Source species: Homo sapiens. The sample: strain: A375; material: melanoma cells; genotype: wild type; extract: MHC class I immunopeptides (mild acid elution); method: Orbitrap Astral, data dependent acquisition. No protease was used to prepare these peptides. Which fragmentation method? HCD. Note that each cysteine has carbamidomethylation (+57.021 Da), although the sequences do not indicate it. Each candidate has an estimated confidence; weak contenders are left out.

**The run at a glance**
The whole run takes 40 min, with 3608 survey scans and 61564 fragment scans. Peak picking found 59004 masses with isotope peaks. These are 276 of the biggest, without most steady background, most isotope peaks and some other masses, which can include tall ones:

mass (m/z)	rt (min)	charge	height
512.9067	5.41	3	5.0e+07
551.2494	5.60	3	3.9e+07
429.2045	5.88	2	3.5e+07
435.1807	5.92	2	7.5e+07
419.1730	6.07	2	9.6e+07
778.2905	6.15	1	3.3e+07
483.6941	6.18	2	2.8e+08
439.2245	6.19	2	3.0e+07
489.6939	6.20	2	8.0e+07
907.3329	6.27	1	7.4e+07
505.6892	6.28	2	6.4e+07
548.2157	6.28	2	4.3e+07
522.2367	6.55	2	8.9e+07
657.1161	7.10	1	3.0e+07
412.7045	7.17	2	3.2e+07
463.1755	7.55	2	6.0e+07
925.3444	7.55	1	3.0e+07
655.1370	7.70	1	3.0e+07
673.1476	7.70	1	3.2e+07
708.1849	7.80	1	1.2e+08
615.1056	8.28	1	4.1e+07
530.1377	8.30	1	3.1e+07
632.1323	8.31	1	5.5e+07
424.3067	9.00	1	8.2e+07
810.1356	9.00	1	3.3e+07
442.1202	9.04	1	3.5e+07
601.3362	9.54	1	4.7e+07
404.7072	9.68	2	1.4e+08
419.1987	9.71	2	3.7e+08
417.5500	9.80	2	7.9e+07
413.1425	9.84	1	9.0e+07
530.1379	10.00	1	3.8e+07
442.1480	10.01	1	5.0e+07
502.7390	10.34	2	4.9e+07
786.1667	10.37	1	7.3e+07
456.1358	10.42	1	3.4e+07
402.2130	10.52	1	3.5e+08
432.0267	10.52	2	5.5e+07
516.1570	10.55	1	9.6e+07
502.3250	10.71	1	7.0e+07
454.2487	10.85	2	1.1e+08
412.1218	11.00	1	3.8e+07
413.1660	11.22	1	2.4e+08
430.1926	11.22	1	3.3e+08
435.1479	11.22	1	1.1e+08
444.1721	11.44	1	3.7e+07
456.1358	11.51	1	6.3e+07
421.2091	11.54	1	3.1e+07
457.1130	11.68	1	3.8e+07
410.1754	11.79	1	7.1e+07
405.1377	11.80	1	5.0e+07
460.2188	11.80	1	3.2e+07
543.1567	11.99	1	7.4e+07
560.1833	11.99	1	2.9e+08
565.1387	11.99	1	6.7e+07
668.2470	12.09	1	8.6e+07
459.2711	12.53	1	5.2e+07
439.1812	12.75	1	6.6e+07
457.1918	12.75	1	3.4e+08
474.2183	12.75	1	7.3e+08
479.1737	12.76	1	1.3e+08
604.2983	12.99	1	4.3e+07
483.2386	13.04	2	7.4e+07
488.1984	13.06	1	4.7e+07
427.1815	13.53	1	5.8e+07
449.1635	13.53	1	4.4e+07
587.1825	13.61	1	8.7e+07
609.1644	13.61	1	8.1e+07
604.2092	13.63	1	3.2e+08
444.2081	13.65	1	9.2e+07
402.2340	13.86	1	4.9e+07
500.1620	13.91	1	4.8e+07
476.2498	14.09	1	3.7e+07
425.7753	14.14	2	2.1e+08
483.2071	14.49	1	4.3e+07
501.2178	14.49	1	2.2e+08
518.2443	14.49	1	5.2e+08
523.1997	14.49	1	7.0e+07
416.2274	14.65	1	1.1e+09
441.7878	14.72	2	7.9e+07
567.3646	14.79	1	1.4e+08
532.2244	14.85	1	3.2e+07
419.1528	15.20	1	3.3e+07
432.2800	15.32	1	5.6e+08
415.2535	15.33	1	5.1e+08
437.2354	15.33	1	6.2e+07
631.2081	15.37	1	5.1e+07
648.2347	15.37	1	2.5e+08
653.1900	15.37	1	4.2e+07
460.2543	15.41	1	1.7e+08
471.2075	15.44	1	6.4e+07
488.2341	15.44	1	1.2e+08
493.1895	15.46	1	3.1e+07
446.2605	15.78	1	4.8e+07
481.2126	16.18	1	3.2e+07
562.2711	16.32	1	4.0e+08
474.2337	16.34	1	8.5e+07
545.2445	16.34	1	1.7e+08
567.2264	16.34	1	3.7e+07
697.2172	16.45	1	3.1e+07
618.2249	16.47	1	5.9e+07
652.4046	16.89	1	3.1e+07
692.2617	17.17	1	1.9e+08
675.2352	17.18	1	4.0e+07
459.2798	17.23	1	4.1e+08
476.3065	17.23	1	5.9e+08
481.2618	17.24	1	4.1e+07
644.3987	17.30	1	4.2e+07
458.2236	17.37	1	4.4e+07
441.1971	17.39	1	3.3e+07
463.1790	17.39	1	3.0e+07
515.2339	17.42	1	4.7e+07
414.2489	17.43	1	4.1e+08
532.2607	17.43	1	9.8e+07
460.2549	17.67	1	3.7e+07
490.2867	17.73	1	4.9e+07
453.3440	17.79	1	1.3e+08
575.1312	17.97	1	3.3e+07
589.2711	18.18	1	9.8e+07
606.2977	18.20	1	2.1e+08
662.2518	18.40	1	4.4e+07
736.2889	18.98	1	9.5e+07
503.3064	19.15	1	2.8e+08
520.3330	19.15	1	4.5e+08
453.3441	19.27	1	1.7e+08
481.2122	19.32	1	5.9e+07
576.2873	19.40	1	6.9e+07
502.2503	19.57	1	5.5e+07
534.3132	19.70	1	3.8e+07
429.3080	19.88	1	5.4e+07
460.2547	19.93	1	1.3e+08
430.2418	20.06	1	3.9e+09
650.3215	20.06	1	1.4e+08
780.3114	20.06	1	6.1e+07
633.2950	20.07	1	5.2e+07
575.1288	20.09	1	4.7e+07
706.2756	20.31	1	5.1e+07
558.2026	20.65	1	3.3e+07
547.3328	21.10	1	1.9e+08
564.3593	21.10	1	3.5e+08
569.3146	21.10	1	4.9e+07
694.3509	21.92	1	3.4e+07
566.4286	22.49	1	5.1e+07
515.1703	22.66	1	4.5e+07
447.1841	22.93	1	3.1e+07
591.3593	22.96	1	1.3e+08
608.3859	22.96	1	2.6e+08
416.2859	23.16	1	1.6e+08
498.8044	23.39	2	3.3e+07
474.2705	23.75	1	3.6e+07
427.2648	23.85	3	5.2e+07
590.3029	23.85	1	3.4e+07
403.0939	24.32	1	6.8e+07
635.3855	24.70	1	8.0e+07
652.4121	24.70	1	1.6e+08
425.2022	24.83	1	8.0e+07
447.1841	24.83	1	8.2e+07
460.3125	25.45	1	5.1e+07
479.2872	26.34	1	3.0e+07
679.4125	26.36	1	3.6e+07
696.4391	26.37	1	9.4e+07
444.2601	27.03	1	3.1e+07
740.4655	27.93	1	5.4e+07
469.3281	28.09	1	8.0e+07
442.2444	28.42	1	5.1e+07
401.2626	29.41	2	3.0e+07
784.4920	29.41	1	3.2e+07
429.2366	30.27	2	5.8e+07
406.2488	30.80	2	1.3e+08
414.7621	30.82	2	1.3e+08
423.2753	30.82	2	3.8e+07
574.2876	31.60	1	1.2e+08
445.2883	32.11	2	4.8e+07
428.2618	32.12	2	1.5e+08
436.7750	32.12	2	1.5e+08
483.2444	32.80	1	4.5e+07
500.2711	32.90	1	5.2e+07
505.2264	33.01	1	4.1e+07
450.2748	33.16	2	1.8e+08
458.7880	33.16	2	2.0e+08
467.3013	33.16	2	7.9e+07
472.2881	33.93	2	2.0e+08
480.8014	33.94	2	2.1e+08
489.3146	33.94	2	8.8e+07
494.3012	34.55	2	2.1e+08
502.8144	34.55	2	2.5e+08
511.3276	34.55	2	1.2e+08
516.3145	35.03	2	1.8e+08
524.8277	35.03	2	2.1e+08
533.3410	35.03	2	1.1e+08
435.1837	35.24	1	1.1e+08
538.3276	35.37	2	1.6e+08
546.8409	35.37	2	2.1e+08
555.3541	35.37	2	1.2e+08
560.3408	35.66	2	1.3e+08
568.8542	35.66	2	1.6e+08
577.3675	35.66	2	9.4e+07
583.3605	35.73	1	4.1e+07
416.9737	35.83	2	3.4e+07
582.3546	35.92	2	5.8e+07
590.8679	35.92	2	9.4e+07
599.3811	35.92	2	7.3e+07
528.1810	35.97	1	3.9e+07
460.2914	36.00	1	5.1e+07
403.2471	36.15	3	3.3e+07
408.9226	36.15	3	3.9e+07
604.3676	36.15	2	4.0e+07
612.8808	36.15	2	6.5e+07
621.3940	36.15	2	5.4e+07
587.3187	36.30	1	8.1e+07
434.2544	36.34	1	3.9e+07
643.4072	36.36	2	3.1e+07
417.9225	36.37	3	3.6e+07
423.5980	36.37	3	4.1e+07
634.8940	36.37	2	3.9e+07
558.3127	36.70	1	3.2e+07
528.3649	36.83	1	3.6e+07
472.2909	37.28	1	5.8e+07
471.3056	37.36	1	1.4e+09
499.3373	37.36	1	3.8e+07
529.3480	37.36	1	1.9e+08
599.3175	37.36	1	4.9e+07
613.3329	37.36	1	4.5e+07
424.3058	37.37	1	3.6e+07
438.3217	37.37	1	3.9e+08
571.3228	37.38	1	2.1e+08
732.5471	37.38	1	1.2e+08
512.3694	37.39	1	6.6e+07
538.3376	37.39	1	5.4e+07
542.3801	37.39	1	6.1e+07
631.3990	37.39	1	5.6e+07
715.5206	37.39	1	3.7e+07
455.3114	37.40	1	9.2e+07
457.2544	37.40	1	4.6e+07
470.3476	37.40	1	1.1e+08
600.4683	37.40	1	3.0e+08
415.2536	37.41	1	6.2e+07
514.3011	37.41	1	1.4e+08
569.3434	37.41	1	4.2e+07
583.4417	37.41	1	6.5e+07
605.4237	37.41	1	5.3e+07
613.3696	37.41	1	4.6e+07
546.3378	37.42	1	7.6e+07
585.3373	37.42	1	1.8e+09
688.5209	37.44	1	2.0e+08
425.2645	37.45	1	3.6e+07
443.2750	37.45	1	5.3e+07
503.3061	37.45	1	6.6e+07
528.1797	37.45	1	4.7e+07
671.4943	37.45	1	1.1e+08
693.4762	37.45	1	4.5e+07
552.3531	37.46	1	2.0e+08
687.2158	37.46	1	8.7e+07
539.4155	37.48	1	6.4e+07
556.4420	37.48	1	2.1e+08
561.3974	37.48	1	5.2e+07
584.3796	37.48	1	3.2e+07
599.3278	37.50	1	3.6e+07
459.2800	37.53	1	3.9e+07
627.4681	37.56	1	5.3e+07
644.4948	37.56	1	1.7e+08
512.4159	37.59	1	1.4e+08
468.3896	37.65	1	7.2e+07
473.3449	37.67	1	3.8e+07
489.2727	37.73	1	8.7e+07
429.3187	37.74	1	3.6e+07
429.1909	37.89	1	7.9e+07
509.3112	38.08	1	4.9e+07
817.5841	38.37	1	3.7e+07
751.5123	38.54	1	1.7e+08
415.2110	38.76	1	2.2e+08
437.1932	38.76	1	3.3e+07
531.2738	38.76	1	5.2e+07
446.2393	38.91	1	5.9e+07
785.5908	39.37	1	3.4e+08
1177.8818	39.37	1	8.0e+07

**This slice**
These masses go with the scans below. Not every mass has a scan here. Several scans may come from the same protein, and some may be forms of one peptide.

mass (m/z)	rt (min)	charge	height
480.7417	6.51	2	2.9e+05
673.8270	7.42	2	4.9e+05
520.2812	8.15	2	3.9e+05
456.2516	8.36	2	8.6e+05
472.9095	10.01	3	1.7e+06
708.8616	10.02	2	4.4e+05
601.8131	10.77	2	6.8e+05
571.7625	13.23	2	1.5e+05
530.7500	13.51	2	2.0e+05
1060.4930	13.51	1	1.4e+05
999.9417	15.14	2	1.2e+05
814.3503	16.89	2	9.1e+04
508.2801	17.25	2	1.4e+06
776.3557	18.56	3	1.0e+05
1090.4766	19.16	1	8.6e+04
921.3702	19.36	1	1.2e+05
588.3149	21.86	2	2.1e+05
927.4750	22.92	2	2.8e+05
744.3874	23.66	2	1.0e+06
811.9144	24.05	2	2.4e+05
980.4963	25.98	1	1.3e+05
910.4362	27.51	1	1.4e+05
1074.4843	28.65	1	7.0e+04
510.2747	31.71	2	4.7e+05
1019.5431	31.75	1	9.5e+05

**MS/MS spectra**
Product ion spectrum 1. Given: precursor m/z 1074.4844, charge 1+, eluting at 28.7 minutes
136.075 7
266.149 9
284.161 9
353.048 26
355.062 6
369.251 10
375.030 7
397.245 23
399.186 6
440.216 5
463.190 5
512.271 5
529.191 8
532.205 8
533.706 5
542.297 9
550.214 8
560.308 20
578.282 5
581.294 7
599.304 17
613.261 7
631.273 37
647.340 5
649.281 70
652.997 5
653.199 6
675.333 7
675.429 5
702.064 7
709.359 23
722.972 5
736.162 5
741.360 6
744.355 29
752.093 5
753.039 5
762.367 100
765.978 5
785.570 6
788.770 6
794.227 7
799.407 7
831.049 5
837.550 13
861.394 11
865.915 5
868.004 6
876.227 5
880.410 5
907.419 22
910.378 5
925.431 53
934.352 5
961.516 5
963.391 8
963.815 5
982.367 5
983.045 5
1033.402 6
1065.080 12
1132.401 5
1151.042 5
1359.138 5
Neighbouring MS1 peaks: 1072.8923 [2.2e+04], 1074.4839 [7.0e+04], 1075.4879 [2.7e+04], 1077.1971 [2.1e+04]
Candidate: YSDPSVLYM
Est. probability: 0.99
Protein: Histone deacetylase 4 (HDAC4, P56524)
Fragment assignments: b7 762.367; b6 649.281; b8 925.431; b6-H2O 631.273; b7-H2O 744.355; int PSVL 397.245; y6 709.359; b8-H2O 907.419; int PSVLY 560.308; int PSV 284.161; int PSV-H2O 266.149; b5 550.214; b5-H2O 532.205; immonium Y 136.075; int DPSV 399.186

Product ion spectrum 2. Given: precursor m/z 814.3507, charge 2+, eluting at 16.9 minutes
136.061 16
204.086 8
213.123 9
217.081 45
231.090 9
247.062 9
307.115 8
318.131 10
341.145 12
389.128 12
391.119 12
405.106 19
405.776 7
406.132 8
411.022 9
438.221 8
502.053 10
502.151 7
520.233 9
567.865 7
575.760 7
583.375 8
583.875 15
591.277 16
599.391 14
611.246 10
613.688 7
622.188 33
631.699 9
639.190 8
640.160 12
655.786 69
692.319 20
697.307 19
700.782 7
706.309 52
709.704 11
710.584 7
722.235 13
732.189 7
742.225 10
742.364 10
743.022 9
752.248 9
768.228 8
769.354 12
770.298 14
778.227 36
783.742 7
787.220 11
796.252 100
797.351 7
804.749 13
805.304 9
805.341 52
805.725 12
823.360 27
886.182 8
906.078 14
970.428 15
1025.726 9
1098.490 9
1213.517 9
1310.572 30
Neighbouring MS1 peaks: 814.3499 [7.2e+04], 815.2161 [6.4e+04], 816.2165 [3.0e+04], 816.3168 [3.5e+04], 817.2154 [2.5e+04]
Candidate: SETPDQFMTADETR
Est. probability: 0.99
Protein: CD44 antigen (CD44, P16070)
Fragment assignments: y11(2+) 655.786; y12(2+) 706.309; b7 805.341; b2 217.081; y11 1310.572; y7 823.360; y6 692.319; y12-H2O(2+) 697.307; y5 591.277; y8 970.428; int PDQ 341.145; b3 318.131; y10 1213.517; y9 1098.490; y4 520.233

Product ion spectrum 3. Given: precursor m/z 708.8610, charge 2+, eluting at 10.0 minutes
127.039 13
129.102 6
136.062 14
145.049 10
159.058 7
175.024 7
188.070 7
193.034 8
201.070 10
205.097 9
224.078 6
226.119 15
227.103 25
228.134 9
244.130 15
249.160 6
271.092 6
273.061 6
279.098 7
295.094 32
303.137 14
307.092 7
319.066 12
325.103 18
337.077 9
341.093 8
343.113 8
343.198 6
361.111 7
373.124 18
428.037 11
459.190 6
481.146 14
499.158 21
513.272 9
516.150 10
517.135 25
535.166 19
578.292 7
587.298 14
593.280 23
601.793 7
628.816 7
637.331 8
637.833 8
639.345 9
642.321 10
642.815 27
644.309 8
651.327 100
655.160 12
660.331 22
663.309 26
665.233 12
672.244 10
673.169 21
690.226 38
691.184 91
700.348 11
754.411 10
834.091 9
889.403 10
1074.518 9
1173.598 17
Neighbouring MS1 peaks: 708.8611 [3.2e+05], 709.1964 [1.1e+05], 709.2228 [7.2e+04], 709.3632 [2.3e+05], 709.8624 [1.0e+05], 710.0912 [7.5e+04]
Candidate: IYDRDPEGKVQP
Est. probability: 0.99
Protein: Cysteine-rich protein 2 (CRIP2, P52943)
Fragment assignments: b11(2+) 651.327; b11-NH3(2+) 642.815; b5 663.309; y2-NH3 227.103; b10 1173.598; y2-H2O 226.119; y2 244.130; b10(2+) 587.298; precursor-NH3(2+) 700.348; b11-H2O(2+) 642.321; b7 889.403; y7 754.411; y6-H2O 639.345; y9(2+) 513.272; b9 1074.518; b10-H2O(2+) 578.292; y3 343.198; a2 249.160

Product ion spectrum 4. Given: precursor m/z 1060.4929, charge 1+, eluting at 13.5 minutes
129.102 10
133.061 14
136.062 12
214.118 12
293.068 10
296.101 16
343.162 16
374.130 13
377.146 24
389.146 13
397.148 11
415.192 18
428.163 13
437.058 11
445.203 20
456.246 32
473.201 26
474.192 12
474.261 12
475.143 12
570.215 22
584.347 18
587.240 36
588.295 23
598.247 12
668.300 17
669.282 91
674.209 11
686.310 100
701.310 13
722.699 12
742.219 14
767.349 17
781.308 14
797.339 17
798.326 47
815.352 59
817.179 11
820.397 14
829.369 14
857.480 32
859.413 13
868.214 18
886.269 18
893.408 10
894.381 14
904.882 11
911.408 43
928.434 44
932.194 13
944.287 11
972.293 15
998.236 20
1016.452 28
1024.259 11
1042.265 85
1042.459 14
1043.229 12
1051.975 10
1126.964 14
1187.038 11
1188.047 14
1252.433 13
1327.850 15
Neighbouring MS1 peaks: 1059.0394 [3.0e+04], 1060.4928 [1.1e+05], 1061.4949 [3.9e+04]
Candidate: NSGDVNVEIN
Est. probability: 0.99
Protein: Keratin, type I cytoskeletal 9 (KRT9, P35527) (or a close relative)
Fragment assignments: b7 686.310; b7-NH3 669.282; b8 815.352; b8-NH3 798.326; b9 928.434; b9-NH3 911.408; b6 587.240; y4-H2O 456.246; b5 473.201; y5 588.295; b6-NH3 570.215; a5 445.203; b7-H2O 668.300; b8-H2O 797.339; int NVE 343.162; y1 133.061; b4 374.130; y8 859.413; int VN 214.118

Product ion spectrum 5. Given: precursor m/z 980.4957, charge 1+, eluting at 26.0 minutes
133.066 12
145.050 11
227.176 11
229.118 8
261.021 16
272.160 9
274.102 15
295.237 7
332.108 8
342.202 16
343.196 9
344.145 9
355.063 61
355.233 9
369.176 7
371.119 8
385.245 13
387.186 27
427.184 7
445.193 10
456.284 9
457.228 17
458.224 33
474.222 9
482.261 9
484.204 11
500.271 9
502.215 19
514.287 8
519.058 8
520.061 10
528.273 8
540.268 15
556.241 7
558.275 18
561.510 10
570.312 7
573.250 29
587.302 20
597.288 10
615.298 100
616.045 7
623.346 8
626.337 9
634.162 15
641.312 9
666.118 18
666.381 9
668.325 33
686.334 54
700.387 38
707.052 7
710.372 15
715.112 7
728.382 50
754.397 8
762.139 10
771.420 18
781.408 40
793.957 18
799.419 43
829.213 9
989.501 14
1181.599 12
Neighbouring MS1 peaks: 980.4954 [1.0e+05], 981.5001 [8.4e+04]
Candidate: LLDDTGLAY
Est. probability: 0.95
Protein: CCR4-NOT transcription complex subunit 9 (CNOT9, Q92600)
Fragment assignments: b6 615.298; b7 728.382; b8 799.419; b8-H2O 781.408; a7 700.387; int DTGL 387.186; a6 587.302; b5 558.275; a8 771.420; b4 457.228; b3 342.202; b7-H2O 710.372; b5-H2O 540.268; int DTG 274.102; b2 227.176; b6-H2O 597.288; int LDDT 445.193; int TGL 272.160; int TGLA 343.196; int LDD 344.145; int DDT 332.108

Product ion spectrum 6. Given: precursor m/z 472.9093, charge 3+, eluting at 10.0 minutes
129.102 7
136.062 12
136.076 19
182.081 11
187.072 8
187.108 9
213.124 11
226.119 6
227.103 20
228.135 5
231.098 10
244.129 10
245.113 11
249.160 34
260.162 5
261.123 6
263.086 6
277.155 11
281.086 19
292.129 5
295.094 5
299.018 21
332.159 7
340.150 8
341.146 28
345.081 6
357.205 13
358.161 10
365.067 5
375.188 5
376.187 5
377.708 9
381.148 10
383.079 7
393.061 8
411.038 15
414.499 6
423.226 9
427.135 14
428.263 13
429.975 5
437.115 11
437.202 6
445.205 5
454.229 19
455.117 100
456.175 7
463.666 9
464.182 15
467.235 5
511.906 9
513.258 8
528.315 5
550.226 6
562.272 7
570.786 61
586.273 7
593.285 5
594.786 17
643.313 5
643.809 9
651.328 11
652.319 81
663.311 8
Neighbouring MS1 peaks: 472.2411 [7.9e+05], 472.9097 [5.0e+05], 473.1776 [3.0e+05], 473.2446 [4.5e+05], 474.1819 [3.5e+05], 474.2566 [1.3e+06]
The same neutral mass as scan 3, in a different charge state and at about the same time. Recurring here: scan 3's b5, b11(2+) and y2.
Candidate: IYDRDPEGKVQP
Est. probability: 0.99
Protein: Cysteine-rich protein 2 (CRIP2, P52943)
Fragment assignments: y11(2+) 652.319; y10(2+) 570.786; a2 249.160; y2-NH3 227.103; immonium Y 136.076; b11(2+) 651.328; b2 277.155; y2 244.129; y7(2+) 377.708; y11-NH3(2+) 643.809; b5 663.311; b5(2+) 332.159; y10-NH3(2+) 562.272; int YDRD 550.226; y2-H2O 226.119; y5 528.315; b7(2+) 445.205; precursor-NH3(3+) 467.235; y11-H2O(2+) 643.313

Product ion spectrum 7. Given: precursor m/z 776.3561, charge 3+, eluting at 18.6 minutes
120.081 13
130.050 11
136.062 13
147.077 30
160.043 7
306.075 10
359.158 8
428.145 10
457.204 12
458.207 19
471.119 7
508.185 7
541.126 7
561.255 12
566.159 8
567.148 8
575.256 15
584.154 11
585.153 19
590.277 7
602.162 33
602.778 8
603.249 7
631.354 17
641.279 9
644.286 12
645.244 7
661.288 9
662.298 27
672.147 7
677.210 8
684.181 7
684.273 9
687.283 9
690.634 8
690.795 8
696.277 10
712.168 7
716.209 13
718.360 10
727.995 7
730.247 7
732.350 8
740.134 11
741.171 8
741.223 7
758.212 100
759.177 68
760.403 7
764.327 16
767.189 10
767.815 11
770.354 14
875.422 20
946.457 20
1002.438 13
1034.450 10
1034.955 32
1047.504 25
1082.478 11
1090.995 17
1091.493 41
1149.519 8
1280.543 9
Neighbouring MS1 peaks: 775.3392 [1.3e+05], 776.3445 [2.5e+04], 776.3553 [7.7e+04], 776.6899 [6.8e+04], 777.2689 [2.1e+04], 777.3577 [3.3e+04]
Candidate: KESSETPDQFMTADETRNLQ
Est. probability: 0.99
Protein: CD44 antigen (CD44, P16070)
Fragment assignments: b19(2+)+i 1091.493; y1 147.077; b6 662.298; y9 1047.504; y8 946.457; y7 875.422; b19(2+) 1090.995; y5 631.354; b10(2+) 575.256; precursor-H2O(3+) 770.354; immonium F 120.081; b9 1002.438; b5 561.255; b6-H2O 644.286; y1-NH3 130.050; b19-NH3(2+) 1082.478; b18(2+) 1034.450; b11 1280.543; b10 1149.519; y6 760.403

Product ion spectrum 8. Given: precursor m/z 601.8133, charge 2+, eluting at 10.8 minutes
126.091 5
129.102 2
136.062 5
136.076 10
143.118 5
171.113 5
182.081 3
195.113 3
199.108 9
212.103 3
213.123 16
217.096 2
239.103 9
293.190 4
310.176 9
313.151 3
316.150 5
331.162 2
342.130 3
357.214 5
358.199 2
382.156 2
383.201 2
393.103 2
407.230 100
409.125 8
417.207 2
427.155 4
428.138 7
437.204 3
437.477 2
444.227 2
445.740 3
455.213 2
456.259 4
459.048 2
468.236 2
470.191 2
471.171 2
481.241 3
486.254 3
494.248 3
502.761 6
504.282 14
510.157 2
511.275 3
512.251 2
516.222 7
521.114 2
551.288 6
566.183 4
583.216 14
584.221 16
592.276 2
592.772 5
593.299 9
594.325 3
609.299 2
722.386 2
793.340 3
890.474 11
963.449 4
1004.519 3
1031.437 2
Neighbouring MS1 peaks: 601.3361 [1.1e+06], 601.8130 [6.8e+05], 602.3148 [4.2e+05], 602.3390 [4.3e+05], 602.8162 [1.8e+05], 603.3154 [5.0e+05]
Candidate: TPNPALKNGQY
Est. probability: 0.99
Protein: Chondroitin sulfate proteoglycan 4 (CSPG4, Q6UVK1)
Fragment assignments: y8 890.474; immonium Y 136.076; precursor-NH3(2+) 593.299; b2 199.108; y10(2+) 551.288; y9(2+) 502.761; a2 171.113; y9-NH3(2+) 494.248; b5 481.241; y1 182.081; b3 313.151; b10(2+) 511.275; y9 1004.519; b6 594.325; y8(2+) 445.740; y5-NH3 592.276; y6 722.386; y5 609.299

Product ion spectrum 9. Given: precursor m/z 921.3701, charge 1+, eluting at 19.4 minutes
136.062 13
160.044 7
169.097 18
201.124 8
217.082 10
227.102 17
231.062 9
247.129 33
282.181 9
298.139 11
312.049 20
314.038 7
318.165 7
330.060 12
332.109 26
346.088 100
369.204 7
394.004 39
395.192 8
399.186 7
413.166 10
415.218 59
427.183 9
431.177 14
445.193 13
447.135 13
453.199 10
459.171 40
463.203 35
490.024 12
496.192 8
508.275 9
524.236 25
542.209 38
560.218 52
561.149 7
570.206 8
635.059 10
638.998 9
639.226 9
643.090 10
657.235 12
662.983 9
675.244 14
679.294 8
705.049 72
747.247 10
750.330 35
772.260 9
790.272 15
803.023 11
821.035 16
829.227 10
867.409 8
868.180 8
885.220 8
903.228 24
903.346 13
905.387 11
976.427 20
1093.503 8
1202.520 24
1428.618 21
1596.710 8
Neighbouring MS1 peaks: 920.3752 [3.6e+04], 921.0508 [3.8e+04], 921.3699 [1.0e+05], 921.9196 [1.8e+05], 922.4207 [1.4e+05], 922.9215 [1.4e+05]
Candidate: DDDITDDI
Est. probability: 0.45
Other candidates: DDDLTDDI - 0.45
These differ only by I and L, which have the same mass.
Protein: Alpha-lactalbumin (LALBA, P00709)
Fragment assignments, taking the likeliest candidate: b3 346.088; b5 560.218; b4 459.171; b5-H2O 542.209; y4 463.203; y2 247.129; int TDD 332.109; b7 790.272; a4 431.177; b6 675.244; y4-H2O 445.193; b6-H2O 657.235; b7-H2O 772.260; b2 231.062

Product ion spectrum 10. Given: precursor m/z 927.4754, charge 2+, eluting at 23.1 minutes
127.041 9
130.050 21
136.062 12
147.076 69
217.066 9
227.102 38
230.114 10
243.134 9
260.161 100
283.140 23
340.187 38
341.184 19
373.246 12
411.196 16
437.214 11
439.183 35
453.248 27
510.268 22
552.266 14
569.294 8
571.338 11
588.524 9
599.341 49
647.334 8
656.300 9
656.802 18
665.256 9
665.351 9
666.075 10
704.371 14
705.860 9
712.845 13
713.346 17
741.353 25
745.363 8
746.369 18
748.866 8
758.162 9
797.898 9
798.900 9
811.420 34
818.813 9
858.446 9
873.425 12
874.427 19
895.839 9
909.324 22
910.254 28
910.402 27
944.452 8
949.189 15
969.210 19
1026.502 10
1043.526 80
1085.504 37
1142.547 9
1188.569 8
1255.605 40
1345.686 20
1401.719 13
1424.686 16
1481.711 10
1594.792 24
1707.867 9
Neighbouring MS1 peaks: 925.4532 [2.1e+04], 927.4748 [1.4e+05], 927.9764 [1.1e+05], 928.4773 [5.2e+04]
Candidate: AVPGQGPPPGGQPDPELLQ
Est. probability: 0.99
Protein: Chondroitin sulfate proteoglycan 4 (CSPG4, Q6UVK1)
Fragment assignments: y2 260.161; b12 1043.526; y1 147.076; y5 599.341; b14 1255.605; int PE 227.102; int PEL 340.187; int PDPE 439.183; y7 811.420; b5 453.248; b17 1594.792; int PGQ 283.140; b6 510.268; y1-NH3 130.050; b8 704.371; int PDPEL 552.266; y14 1401.719; y3 373.246; int PGQGP 437.214; b16 1481.711; b12-NH3 1026.502; b10 858.446; b18 1707.867; int PDPELL 665.351; y2-NH3 243.134

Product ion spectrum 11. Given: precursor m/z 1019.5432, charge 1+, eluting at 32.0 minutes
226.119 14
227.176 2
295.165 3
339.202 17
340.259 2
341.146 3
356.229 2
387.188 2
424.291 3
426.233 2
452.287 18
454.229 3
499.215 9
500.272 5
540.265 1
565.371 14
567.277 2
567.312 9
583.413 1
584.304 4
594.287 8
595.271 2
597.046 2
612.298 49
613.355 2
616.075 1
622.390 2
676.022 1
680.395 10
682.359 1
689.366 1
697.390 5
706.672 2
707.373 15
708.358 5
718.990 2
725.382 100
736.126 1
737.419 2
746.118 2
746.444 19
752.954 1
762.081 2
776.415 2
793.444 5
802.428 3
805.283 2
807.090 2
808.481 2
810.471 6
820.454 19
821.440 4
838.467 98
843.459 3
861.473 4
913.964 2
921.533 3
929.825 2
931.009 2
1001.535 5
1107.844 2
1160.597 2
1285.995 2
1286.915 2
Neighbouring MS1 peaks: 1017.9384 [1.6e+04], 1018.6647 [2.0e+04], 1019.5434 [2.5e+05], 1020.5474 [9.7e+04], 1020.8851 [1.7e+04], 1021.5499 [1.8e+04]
Candidate: GTDPQLLLY
Est. probability: 0.99
Protein: Chondroitin sulfate proteoglycan 4 (CSPG4, Q6UVK1)
Fragment assignments: b7 725.382; b8 838.467; b6 612.298; y6 746.444; b8-H2O 820.454; int PQLL 452.287; int PQL 339.202; b7-H2O 707.373; int PQ 226.119; int PQLLL 565.371; b5 499.215; b6-H2O 594.287; a8 810.471; b7-NH3 708.358; a7 697.390; precursor-H2O 1001.535; b8-NH3 821.440; y7 861.473; a6 584.304; int DPQ 341.146; int DPQL 454.229; y7-H2O 843.459; y2 295.165; b6-NH3 595.271; int LL 227.176; int LLL 340.259

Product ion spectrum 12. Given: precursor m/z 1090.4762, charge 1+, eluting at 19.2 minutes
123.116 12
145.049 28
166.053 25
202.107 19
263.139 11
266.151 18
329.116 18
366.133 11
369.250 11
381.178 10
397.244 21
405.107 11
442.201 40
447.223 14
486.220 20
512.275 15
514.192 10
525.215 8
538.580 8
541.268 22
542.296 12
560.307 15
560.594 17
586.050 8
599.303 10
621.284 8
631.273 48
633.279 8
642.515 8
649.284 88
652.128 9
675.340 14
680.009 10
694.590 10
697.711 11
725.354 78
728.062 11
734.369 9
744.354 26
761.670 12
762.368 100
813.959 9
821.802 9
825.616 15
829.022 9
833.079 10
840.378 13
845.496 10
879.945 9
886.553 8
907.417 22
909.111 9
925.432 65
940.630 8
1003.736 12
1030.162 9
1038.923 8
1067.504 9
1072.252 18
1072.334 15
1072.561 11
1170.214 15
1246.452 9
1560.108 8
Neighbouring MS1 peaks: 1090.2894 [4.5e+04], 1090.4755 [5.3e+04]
Compared with scan 1, the neutral mass is about 15.99 Da heavier. Recurring here: that scan's b6, b7 and b8. Shifted by that mass: scan 1's y6 to 725.354.
Candidate: YSDPSVLYM(+15.99)
Est. probability: 0.99
Protein: Histone deacetylase 4 (HDAC4, P56524)
Fragment assignments: b7 762.368; b6 649.284; y6 725.354; b8 925.432; b6-H2O 631.273; y3 442.201; b7-H2O 744.354; y1 166.053; b8-H2O 907.417; y4 541.268; int PSVL 397.244; y2 329.116; int PSVLY 560.307; y7 840.378; b3 366.133; a7 734.369; a6 621.284

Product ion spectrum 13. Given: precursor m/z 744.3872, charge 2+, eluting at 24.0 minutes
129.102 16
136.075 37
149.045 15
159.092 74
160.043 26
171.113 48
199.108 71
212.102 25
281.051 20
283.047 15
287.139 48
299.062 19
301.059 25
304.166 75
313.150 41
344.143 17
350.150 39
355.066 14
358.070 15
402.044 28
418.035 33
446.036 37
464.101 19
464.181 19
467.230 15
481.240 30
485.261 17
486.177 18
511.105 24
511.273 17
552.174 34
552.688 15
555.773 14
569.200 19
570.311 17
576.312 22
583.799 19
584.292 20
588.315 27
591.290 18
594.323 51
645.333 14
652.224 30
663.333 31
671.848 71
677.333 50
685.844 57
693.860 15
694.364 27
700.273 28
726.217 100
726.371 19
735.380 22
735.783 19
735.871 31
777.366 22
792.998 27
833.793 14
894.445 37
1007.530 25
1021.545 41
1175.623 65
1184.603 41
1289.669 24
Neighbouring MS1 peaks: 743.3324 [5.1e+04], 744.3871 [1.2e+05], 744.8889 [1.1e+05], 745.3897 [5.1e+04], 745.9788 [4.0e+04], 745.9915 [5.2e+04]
Against scan 8, the neutral mass is about 285.15 Da heavier. Recurring here: scan 8's b2, b3, b5, b6 and b10(2+). Moved by the same mass, divided by the ion's charge: that scan's y1 to 467.230 (y3 here), y5 to 894.445 (y7 here), y6 to 1007.530 (y8 here), y8 to 1175.623 (y10 here), y8(2+) to 588.315 (y10(2+) here).
Candidate: TPNPALKNGQYWV
Est. probability: 0.99
Protein: Chondroitin sulfate proteoglycan 4 (CSPG4, Q6UVK1)
Fragment assignments: y2 304.166; immonium W 159.092; b2 199.108; y10 1175.623; b12(2+) 685.844; b6 594.323; b12-NH3(2+) 677.333; a2 171.113; b3 313.150; b11 1184.603; b10 1021.545; int YW 350.150; y7 894.445; immonium Y 136.075; precursor-NH3(2+) 735.871; b5 481.240; y10(2+) 588.315; y8 1007.530; int PN 212.102; y11 1289.669; b6-H2O 576.312; precursor-H2O(2+) 735.380; b11-NH3(2+) 584.292; b11-H2O(2+) 583.799; b10(2+) 511.273; y12(2+) 693.860; y3 467.230; y11(2+) 645.333

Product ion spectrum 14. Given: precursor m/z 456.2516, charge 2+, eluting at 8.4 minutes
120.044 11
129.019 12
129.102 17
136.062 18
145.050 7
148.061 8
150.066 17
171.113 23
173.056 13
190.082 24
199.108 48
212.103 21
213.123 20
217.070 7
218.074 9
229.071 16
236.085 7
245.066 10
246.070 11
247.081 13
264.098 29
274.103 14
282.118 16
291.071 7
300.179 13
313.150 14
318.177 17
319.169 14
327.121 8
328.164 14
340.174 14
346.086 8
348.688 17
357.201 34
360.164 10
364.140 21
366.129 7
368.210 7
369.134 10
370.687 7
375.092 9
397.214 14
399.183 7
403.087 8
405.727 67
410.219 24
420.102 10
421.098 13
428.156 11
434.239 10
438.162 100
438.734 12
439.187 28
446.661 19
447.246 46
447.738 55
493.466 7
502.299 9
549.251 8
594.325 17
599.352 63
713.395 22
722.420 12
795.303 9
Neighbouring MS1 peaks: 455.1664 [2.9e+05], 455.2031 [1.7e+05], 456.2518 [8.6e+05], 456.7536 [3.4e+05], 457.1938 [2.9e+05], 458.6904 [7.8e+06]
Against scan 8, the neutral mass is about 291.12 Da lighter. The peaks in common include that scan's b2, b3 and b6. Shifted by that mass, divided by the ion's charge: scan 8's y5 to 318.177 (y3 here), y8 to 599.352 (y6 here), y8(2+) to 300.179 (y6(2+) here), y9 to 713.395 (y7 here), y9(2+) to 357.201 (y7(2+) here).
Candidate: TPNPALKNG
Est. probability: 0.99
Protein: Chondroitin sulfate proteoglycan 4 (CSPG4, Q6UVK1)
Fragment assignments: y8(2+) 405.727; y6 599.352; precursor-NH3(2+) 447.738; b2 199.108; precursor-H2O(2+) 447.246; y7(2+) 357.201; b8-NH3(2+) 410.219; y2 190.082; a2 171.113; y7 713.395; int PN 212.103; y7-NH3(2+) 348.688; b6 594.325; y3 318.177; b3 313.150; y8-NH3(2+) 397.214; y6(2+) 300.179; y2-NH3 173.056; b7 722.420; y5 502.299

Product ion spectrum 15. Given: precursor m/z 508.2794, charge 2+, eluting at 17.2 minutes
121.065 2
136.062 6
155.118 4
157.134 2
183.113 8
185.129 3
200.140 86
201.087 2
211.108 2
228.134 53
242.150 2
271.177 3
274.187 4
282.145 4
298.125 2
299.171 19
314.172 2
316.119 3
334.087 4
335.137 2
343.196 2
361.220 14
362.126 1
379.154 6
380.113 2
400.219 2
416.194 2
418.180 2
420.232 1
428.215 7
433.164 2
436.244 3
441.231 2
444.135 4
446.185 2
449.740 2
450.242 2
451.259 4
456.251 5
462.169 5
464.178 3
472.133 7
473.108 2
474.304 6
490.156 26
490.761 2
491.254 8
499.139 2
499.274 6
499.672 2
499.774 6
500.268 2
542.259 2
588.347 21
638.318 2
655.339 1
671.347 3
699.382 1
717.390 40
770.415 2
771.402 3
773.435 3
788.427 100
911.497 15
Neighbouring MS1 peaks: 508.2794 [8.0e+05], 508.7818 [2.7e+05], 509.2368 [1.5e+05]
Candidate: NLAENISRV
Est. probability: 0.99
Protein: Glycogen phosphorylase, brain form (PYGB, P11216) (or a close relative)
Fragment assignments: y7 788.427; a2 200.140; b2 228.134; y6 717.390; y5 588.347; b3 299.171; y3 361.220; b4 428.215; y4 474.304; precursor-H2O(2+)+i 499.774; precursor-H2O(2+) 499.274; y8(2+) 451.259; y2 274.187; b3-NH3 282.145; y7-NH3 771.402; a3 271.177; int LA 185.129; int AE 201.087; b8(2+)+i 450.242; y7-H2O 770.415; int LA-CO 157.134; a4 400.219; b8(2+) 449.740; b2-NH3 211.108; b8-NH3(2+) 441.231; b5 542.259; b6-NH3 638.318; int LAE 314.172; y6-H2O 699.382; b6 655.339

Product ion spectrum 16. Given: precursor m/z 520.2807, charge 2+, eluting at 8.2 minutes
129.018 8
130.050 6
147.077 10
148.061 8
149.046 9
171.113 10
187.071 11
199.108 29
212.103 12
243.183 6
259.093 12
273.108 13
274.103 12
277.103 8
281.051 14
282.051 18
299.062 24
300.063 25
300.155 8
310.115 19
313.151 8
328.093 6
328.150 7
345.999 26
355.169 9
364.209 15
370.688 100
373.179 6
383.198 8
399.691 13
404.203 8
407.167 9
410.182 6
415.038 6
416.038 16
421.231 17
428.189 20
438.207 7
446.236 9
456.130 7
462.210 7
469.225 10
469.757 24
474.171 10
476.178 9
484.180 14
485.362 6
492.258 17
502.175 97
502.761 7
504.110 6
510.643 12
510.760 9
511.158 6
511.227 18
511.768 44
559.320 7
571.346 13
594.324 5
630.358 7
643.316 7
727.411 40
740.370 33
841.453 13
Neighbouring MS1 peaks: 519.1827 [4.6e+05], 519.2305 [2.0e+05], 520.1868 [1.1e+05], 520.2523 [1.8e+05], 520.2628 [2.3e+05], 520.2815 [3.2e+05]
Relative to scan 14, this peptide measures about 128.06 Da heavier. Shared peaks include scan 14's b2, b3 and b6. Moved by the same mass, divided by the ion's charge: that scan's y3 to 446.236 (y4 here), y5 to 630.358 (y6 here), y6 to 727.411 (y7 here), y6(2+) to 364.209 (y7(2+) here), y7 to 841.453 (y8 here).
Candidate: TPNPALKNGQ
Est. probability: 0.99
Protein: Chondroitin sulfate proteoglycan 4 (CSPG4, Q6UVK1)
Fragment assignments: precursor-NH3(2+) 511.768; y7 727.411; b2 199.108; y9(2+) 469.757; y8(2+) 421.231; y7(2+) 364.209; y8 841.453; y2-NH3 187.071; a2 171.113; y1 147.077; y4 446.236; b3 313.151; y5 559.320; y6 630.358; y1-NH3 130.050; b6 594.324

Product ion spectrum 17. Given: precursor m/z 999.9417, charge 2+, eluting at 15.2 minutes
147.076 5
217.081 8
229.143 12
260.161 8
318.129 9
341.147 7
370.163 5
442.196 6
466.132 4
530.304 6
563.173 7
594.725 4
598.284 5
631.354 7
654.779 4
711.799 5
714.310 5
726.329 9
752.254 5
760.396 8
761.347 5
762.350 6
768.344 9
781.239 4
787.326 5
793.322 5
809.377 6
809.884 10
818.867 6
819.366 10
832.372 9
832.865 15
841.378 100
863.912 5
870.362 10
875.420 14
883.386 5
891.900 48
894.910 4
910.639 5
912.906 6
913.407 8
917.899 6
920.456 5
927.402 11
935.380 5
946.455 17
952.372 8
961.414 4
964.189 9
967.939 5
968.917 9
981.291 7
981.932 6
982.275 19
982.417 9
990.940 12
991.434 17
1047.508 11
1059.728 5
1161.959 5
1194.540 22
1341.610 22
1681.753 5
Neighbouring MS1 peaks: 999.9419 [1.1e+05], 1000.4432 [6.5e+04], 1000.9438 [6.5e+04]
Relative to scan 7, this peptide measures about 328.18 Da lighter. The peaks in common include that scan's y1, y5, y6, y7, y8 and y9. Moved by the same mass, divided by the ion's charge: scan 7's b11 to 952.372 (b8 here), b18(2+) to 870.362 (b15(2+) here).
Candidate: SETPDQFM(+15.99)TADETRNLQ
Est. probability: 0.99
Protein: CD44 antigen (CD44, P16070)
Fragment assignments: y14(2+) 841.378; y15(2+) 891.900; y11 1341.610; y10 1194.540; y8 946.455; precursor-NH3(2+) 991.434; y14-NH3(2+) 832.865; y7 875.420; precursor-H2O(2+) 990.940; y9 1047.508; y14-CH4SO(2+)+i 809.884; b15(2+) 870.362; b3 318.129; y14-H2O(2+) 832.372; y12-H2O(2+) 726.329; y6 760.396; y2 260.161; b8 952.372; b2 217.081; y5 631.354; int PDQ 341.147; y4 530.304; b16-H2O(2+) 917.899; y14-CH4SO(2+) 809.377; int TPDQ 442.196; y15-NH3(2+) 883.386; y14 1681.753; y1 147.076; precursor-CH4SO(2+) 967.939; b7-H2O 787.326

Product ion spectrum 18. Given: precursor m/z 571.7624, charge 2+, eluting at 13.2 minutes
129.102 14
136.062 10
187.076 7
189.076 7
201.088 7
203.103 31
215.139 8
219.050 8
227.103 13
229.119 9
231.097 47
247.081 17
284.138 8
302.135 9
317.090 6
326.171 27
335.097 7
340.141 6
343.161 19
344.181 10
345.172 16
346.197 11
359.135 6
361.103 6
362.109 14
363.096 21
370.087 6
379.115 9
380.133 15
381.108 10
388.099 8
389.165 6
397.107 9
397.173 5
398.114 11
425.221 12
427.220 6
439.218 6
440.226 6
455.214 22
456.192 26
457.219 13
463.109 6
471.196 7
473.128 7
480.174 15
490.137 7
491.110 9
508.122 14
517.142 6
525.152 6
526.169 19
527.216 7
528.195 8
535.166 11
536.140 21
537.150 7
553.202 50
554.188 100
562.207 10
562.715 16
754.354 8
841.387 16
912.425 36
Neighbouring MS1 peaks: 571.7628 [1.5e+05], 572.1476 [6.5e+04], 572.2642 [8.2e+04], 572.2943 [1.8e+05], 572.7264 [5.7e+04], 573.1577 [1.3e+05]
Candidate: TEASGTGNMKF
Est. probability: 0.90
Protein: Glycogen phosphorylase, brain form (PYGB, P11216) (or a close relative)
Fragment assignments: b2 231.097; y9 912.425; a2 203.103; y8 841.387; y3 425.221; b3 302.135; y7 754.354; b4 389.165

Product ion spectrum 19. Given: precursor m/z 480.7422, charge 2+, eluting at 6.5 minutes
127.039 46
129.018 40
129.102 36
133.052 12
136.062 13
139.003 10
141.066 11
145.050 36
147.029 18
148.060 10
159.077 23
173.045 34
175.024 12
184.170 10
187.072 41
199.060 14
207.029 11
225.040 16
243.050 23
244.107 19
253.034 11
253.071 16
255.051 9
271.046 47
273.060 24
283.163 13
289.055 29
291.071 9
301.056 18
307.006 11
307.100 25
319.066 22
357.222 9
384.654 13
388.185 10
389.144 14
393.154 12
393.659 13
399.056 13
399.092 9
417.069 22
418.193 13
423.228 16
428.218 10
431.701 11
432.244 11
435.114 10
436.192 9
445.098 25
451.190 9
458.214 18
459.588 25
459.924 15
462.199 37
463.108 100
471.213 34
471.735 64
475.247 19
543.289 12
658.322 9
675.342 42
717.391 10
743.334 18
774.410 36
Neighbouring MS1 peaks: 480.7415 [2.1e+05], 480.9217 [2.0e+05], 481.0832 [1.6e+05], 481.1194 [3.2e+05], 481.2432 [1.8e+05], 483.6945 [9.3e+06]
Candidate: GEVTRPTNS
Est. probability: 0.95
Protein: Small ribosomal subunit protein mS33 (MRPS33, Q9Y291)
Fragment assignments: precursor-H2O(2+) 471.735; y6 675.342; b2 187.072; y7 774.410; a2 159.077; y4 418.193; b5 543.289; b8(2+) 428.218; y6-NH3 658.322

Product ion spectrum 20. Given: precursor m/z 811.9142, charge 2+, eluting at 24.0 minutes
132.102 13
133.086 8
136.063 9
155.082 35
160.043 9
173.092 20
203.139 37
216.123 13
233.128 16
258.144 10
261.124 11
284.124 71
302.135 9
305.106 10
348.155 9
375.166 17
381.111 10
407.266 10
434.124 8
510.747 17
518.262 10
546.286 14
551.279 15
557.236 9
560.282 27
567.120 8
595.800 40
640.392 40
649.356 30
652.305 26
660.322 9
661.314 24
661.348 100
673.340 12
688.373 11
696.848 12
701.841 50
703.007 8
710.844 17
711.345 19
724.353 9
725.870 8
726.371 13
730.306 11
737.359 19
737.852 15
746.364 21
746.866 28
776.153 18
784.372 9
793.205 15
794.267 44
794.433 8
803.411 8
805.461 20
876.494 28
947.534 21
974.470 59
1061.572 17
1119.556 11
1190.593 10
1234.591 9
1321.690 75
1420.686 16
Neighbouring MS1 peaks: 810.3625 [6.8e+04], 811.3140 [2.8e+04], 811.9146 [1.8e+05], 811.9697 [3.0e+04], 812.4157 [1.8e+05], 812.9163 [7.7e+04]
Candidate: ATEPYNAARPYSVAL
Est. probability: 0.99
Protein: Chondroitin sulfate proteoglycan 4 (CSPG4, Q6UVK1)
Fragment assignments: y12(2+) 661.348; y12 1321.690; b3-H2O 284.124; b9 974.470; b13-H2O(2+) 701.841; y2 203.139; b2-H2O 155.082; y6 649.356; b14(2+)+i 746.866; y8 876.494; b12-H2O(2+) 652.305; b12(2+) 661.314; b14(2+) 746.364; y9 947.534; y7 805.461; b2 173.092; b14-H2O(2+) 737.359; b13(2+)+i 711.345; b13(2+) 710.844; y10 1061.572; int PYN 375.166; int PY-CO 233.128; b13 1420.686; b14-NH3(2+) 737.852; y13(2+)+i 726.371; y1 132.102; int PYNAAR 673.340; b7-NH3 730.306; int PY 261.124; int PYSVA 518.262; int SVA 258.144; b3 302.135; int PYS 348.155; b11 1234.591; y13(2+) 725.870

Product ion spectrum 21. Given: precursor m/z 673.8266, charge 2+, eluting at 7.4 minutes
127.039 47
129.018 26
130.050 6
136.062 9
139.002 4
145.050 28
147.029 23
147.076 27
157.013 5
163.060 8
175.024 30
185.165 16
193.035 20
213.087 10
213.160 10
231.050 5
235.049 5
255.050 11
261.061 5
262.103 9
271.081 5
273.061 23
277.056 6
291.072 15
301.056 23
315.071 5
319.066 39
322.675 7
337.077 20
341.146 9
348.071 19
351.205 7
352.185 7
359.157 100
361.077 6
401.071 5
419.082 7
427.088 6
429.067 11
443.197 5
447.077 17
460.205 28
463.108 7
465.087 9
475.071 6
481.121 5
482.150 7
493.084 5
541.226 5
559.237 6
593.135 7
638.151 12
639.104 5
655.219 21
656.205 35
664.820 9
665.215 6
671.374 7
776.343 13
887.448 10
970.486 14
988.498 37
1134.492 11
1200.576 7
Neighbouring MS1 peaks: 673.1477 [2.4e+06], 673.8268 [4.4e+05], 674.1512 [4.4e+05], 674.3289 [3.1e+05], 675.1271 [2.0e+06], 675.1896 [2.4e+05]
Candidate: LVNKESSETPDQ
Est. probability: 0.99
Protein: CD44 antigen (CD44, P16070)
Fragment assignments: y3 359.157; b9 988.498; y4 460.205; y1 147.076; a2 185.165; b9-H2O 970.486; y10 1134.492; b2 213.160; b8 887.448; y3-H2O 341.146; y2 262.103; precursor-H2O(2+) 664.820; b6 671.374; b11 1200.576; y1-NH3 130.050; y10-NH3(2+) 559.237

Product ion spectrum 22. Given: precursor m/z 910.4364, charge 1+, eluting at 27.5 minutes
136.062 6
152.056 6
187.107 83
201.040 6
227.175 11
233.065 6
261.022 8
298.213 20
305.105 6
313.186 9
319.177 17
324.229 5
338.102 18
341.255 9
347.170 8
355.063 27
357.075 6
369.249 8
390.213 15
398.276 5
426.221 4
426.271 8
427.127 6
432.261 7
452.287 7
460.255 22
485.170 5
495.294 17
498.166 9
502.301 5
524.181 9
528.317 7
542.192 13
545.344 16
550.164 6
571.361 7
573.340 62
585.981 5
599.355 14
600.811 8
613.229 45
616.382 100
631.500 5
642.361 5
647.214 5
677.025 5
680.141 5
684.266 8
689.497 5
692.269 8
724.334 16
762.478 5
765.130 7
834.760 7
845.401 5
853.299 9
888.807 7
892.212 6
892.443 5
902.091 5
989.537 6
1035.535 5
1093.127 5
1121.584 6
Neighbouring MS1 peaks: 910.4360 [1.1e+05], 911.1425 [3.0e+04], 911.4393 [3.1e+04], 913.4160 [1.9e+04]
Candidate: ILAAGFDGM(+15.99)
Est. probability: 0.99
Protein: Glycoprotein endo-alpha-1,2-mannosidase-like protein (MANEAL, Q5VSG8)
Fragment assignments: b6 573.340; y6 613.229; b3 298.213; y3 338.102; a6 545.344; y5 542.192; b2 227.175; y5-H2O 524.181; a4 341.255; int LAAG 313.186; int AAGF 347.170; y7 684.266; b4 369.249; b5 426.271; a5 398.276; y4 485.170

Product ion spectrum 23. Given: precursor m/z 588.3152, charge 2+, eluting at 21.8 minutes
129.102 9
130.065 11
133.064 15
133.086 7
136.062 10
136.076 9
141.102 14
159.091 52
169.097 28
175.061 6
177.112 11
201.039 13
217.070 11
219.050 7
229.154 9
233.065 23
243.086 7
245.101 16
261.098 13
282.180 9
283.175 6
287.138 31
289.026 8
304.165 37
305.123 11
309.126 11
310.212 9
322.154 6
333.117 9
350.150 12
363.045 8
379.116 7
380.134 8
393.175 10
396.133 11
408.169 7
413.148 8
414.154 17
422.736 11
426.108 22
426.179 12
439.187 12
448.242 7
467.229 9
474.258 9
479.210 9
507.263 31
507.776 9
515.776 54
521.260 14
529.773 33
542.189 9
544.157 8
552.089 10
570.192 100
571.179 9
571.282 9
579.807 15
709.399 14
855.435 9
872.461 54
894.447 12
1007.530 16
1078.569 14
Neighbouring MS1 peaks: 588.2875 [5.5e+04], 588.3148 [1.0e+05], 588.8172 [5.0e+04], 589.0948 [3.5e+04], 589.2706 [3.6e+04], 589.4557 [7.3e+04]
Against scan 13, this peptide measures about 312.14 Da lighter. Shared peaks include scan 13's y2, y3, y7 and y8. Moved by the same mass, divided by the ion's charge: scan 13's b5 to 169.097 (b2 here), b6 to 282.180 (b3 here), b10 to 709.399 (b7 here), b11 to 872.461 (b8 here), b12(2+) to 529.773 (b9(2+) here).
Candidate: PALKNGQYWV
Est. probability: 0.99
Protein: Chondroitin sulfate proteoglycan 4 (CSPG4, Q6UVK1)
Fragment assignments: b8 872.461; immonium W 159.091; y2 304.165; b9(2+) 529.773; b2 169.097; y8 1007.530; b7 709.399; a2 141.102; y9 1078.569; b9-NH3(2+) 521.260; y7 894.447; immonium Y 136.076; b3 282.180; y3 467.229; b8-NH3 855.435

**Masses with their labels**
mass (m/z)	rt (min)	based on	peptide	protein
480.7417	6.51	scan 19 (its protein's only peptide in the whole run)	GEVTRPTNS	MRPS33 (rests on one peptide)
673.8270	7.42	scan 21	LVNKESSETPDQ	CD44
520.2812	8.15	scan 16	TPNPALKNGQ	CSPG4
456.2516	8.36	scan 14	TPNPALKNG	CSPG4
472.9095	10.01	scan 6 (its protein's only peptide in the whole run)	IYDRDPEGKVQP	CRIP2 (rests on one peptide)
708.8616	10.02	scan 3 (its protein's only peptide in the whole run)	IYDRDPEGKVQP	CRIP2 (rests on one peptide)
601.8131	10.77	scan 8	TPNPALKNGQY	CSPG4
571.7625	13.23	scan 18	TEASGTGNMKF	PYGB (or a close relative)
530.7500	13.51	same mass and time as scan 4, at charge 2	NSGDVNVEIN	KRT9 (or a close relative)
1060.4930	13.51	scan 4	NSGDVNVEIN	KRT9 (or a close relative)
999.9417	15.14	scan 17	SETPDQFM(+15.99)TADETRNLQ	CD44
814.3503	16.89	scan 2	SETPDQFMTADETR	CD44
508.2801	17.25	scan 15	NLAENISRV	PYGB (or a close relative)
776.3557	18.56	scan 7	KESSETPDQFMTADETRNLQ	CD44
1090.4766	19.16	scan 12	YSDPSVLYM(+15.99)	HDAC4
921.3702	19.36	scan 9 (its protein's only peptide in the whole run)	DDDITDDI (I or L uncertain)	LALBA (rests on one peptide)
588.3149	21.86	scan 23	PALKNGQYWV	CSPG4
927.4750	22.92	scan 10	AVPGQGPPPGGQPDPELLQ	CSPG4
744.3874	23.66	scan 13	TPNPALKNGQYWV	CSPG4
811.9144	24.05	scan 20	ATEPYNAARPYSVAL	CSPG4
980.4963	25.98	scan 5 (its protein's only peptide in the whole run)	LLDDTGLAY	CNOT9 (rests on one peptide)
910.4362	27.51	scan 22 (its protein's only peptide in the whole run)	ILAAGFDGM(+15.99)	MANEAL (rests on one peptide)
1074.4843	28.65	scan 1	YSDPSVLYM	HDAC4
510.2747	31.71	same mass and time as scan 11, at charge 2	GTDPQLLLY	CSPG4
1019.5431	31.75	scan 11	GTDPQLLLY	CSPG4

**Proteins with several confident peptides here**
- Scans 2, 7, 17 and 21: 4 peptides of CD44 antigen (CD44, P16070). These scans cover residues 712-734 of its 742 residues.
- Scans 8, 10, 11, 13, 14, 16, 20 and 23: 8 peptides of Chondroitin sulfate proteoglycan 4 (CSPG4, Q6UVK1). These scans cover residues 1612-1620, 2161-2175, 2288-2306 and 2310-2322 of its 2322 residues.
- Scans 15 and 18: 2 peptides of Glycogen phosphorylase, brain form (PYGB, P11216). These scans cover residues 271-279 and 672-682 of its 843 residues. Each could also come from a close relative.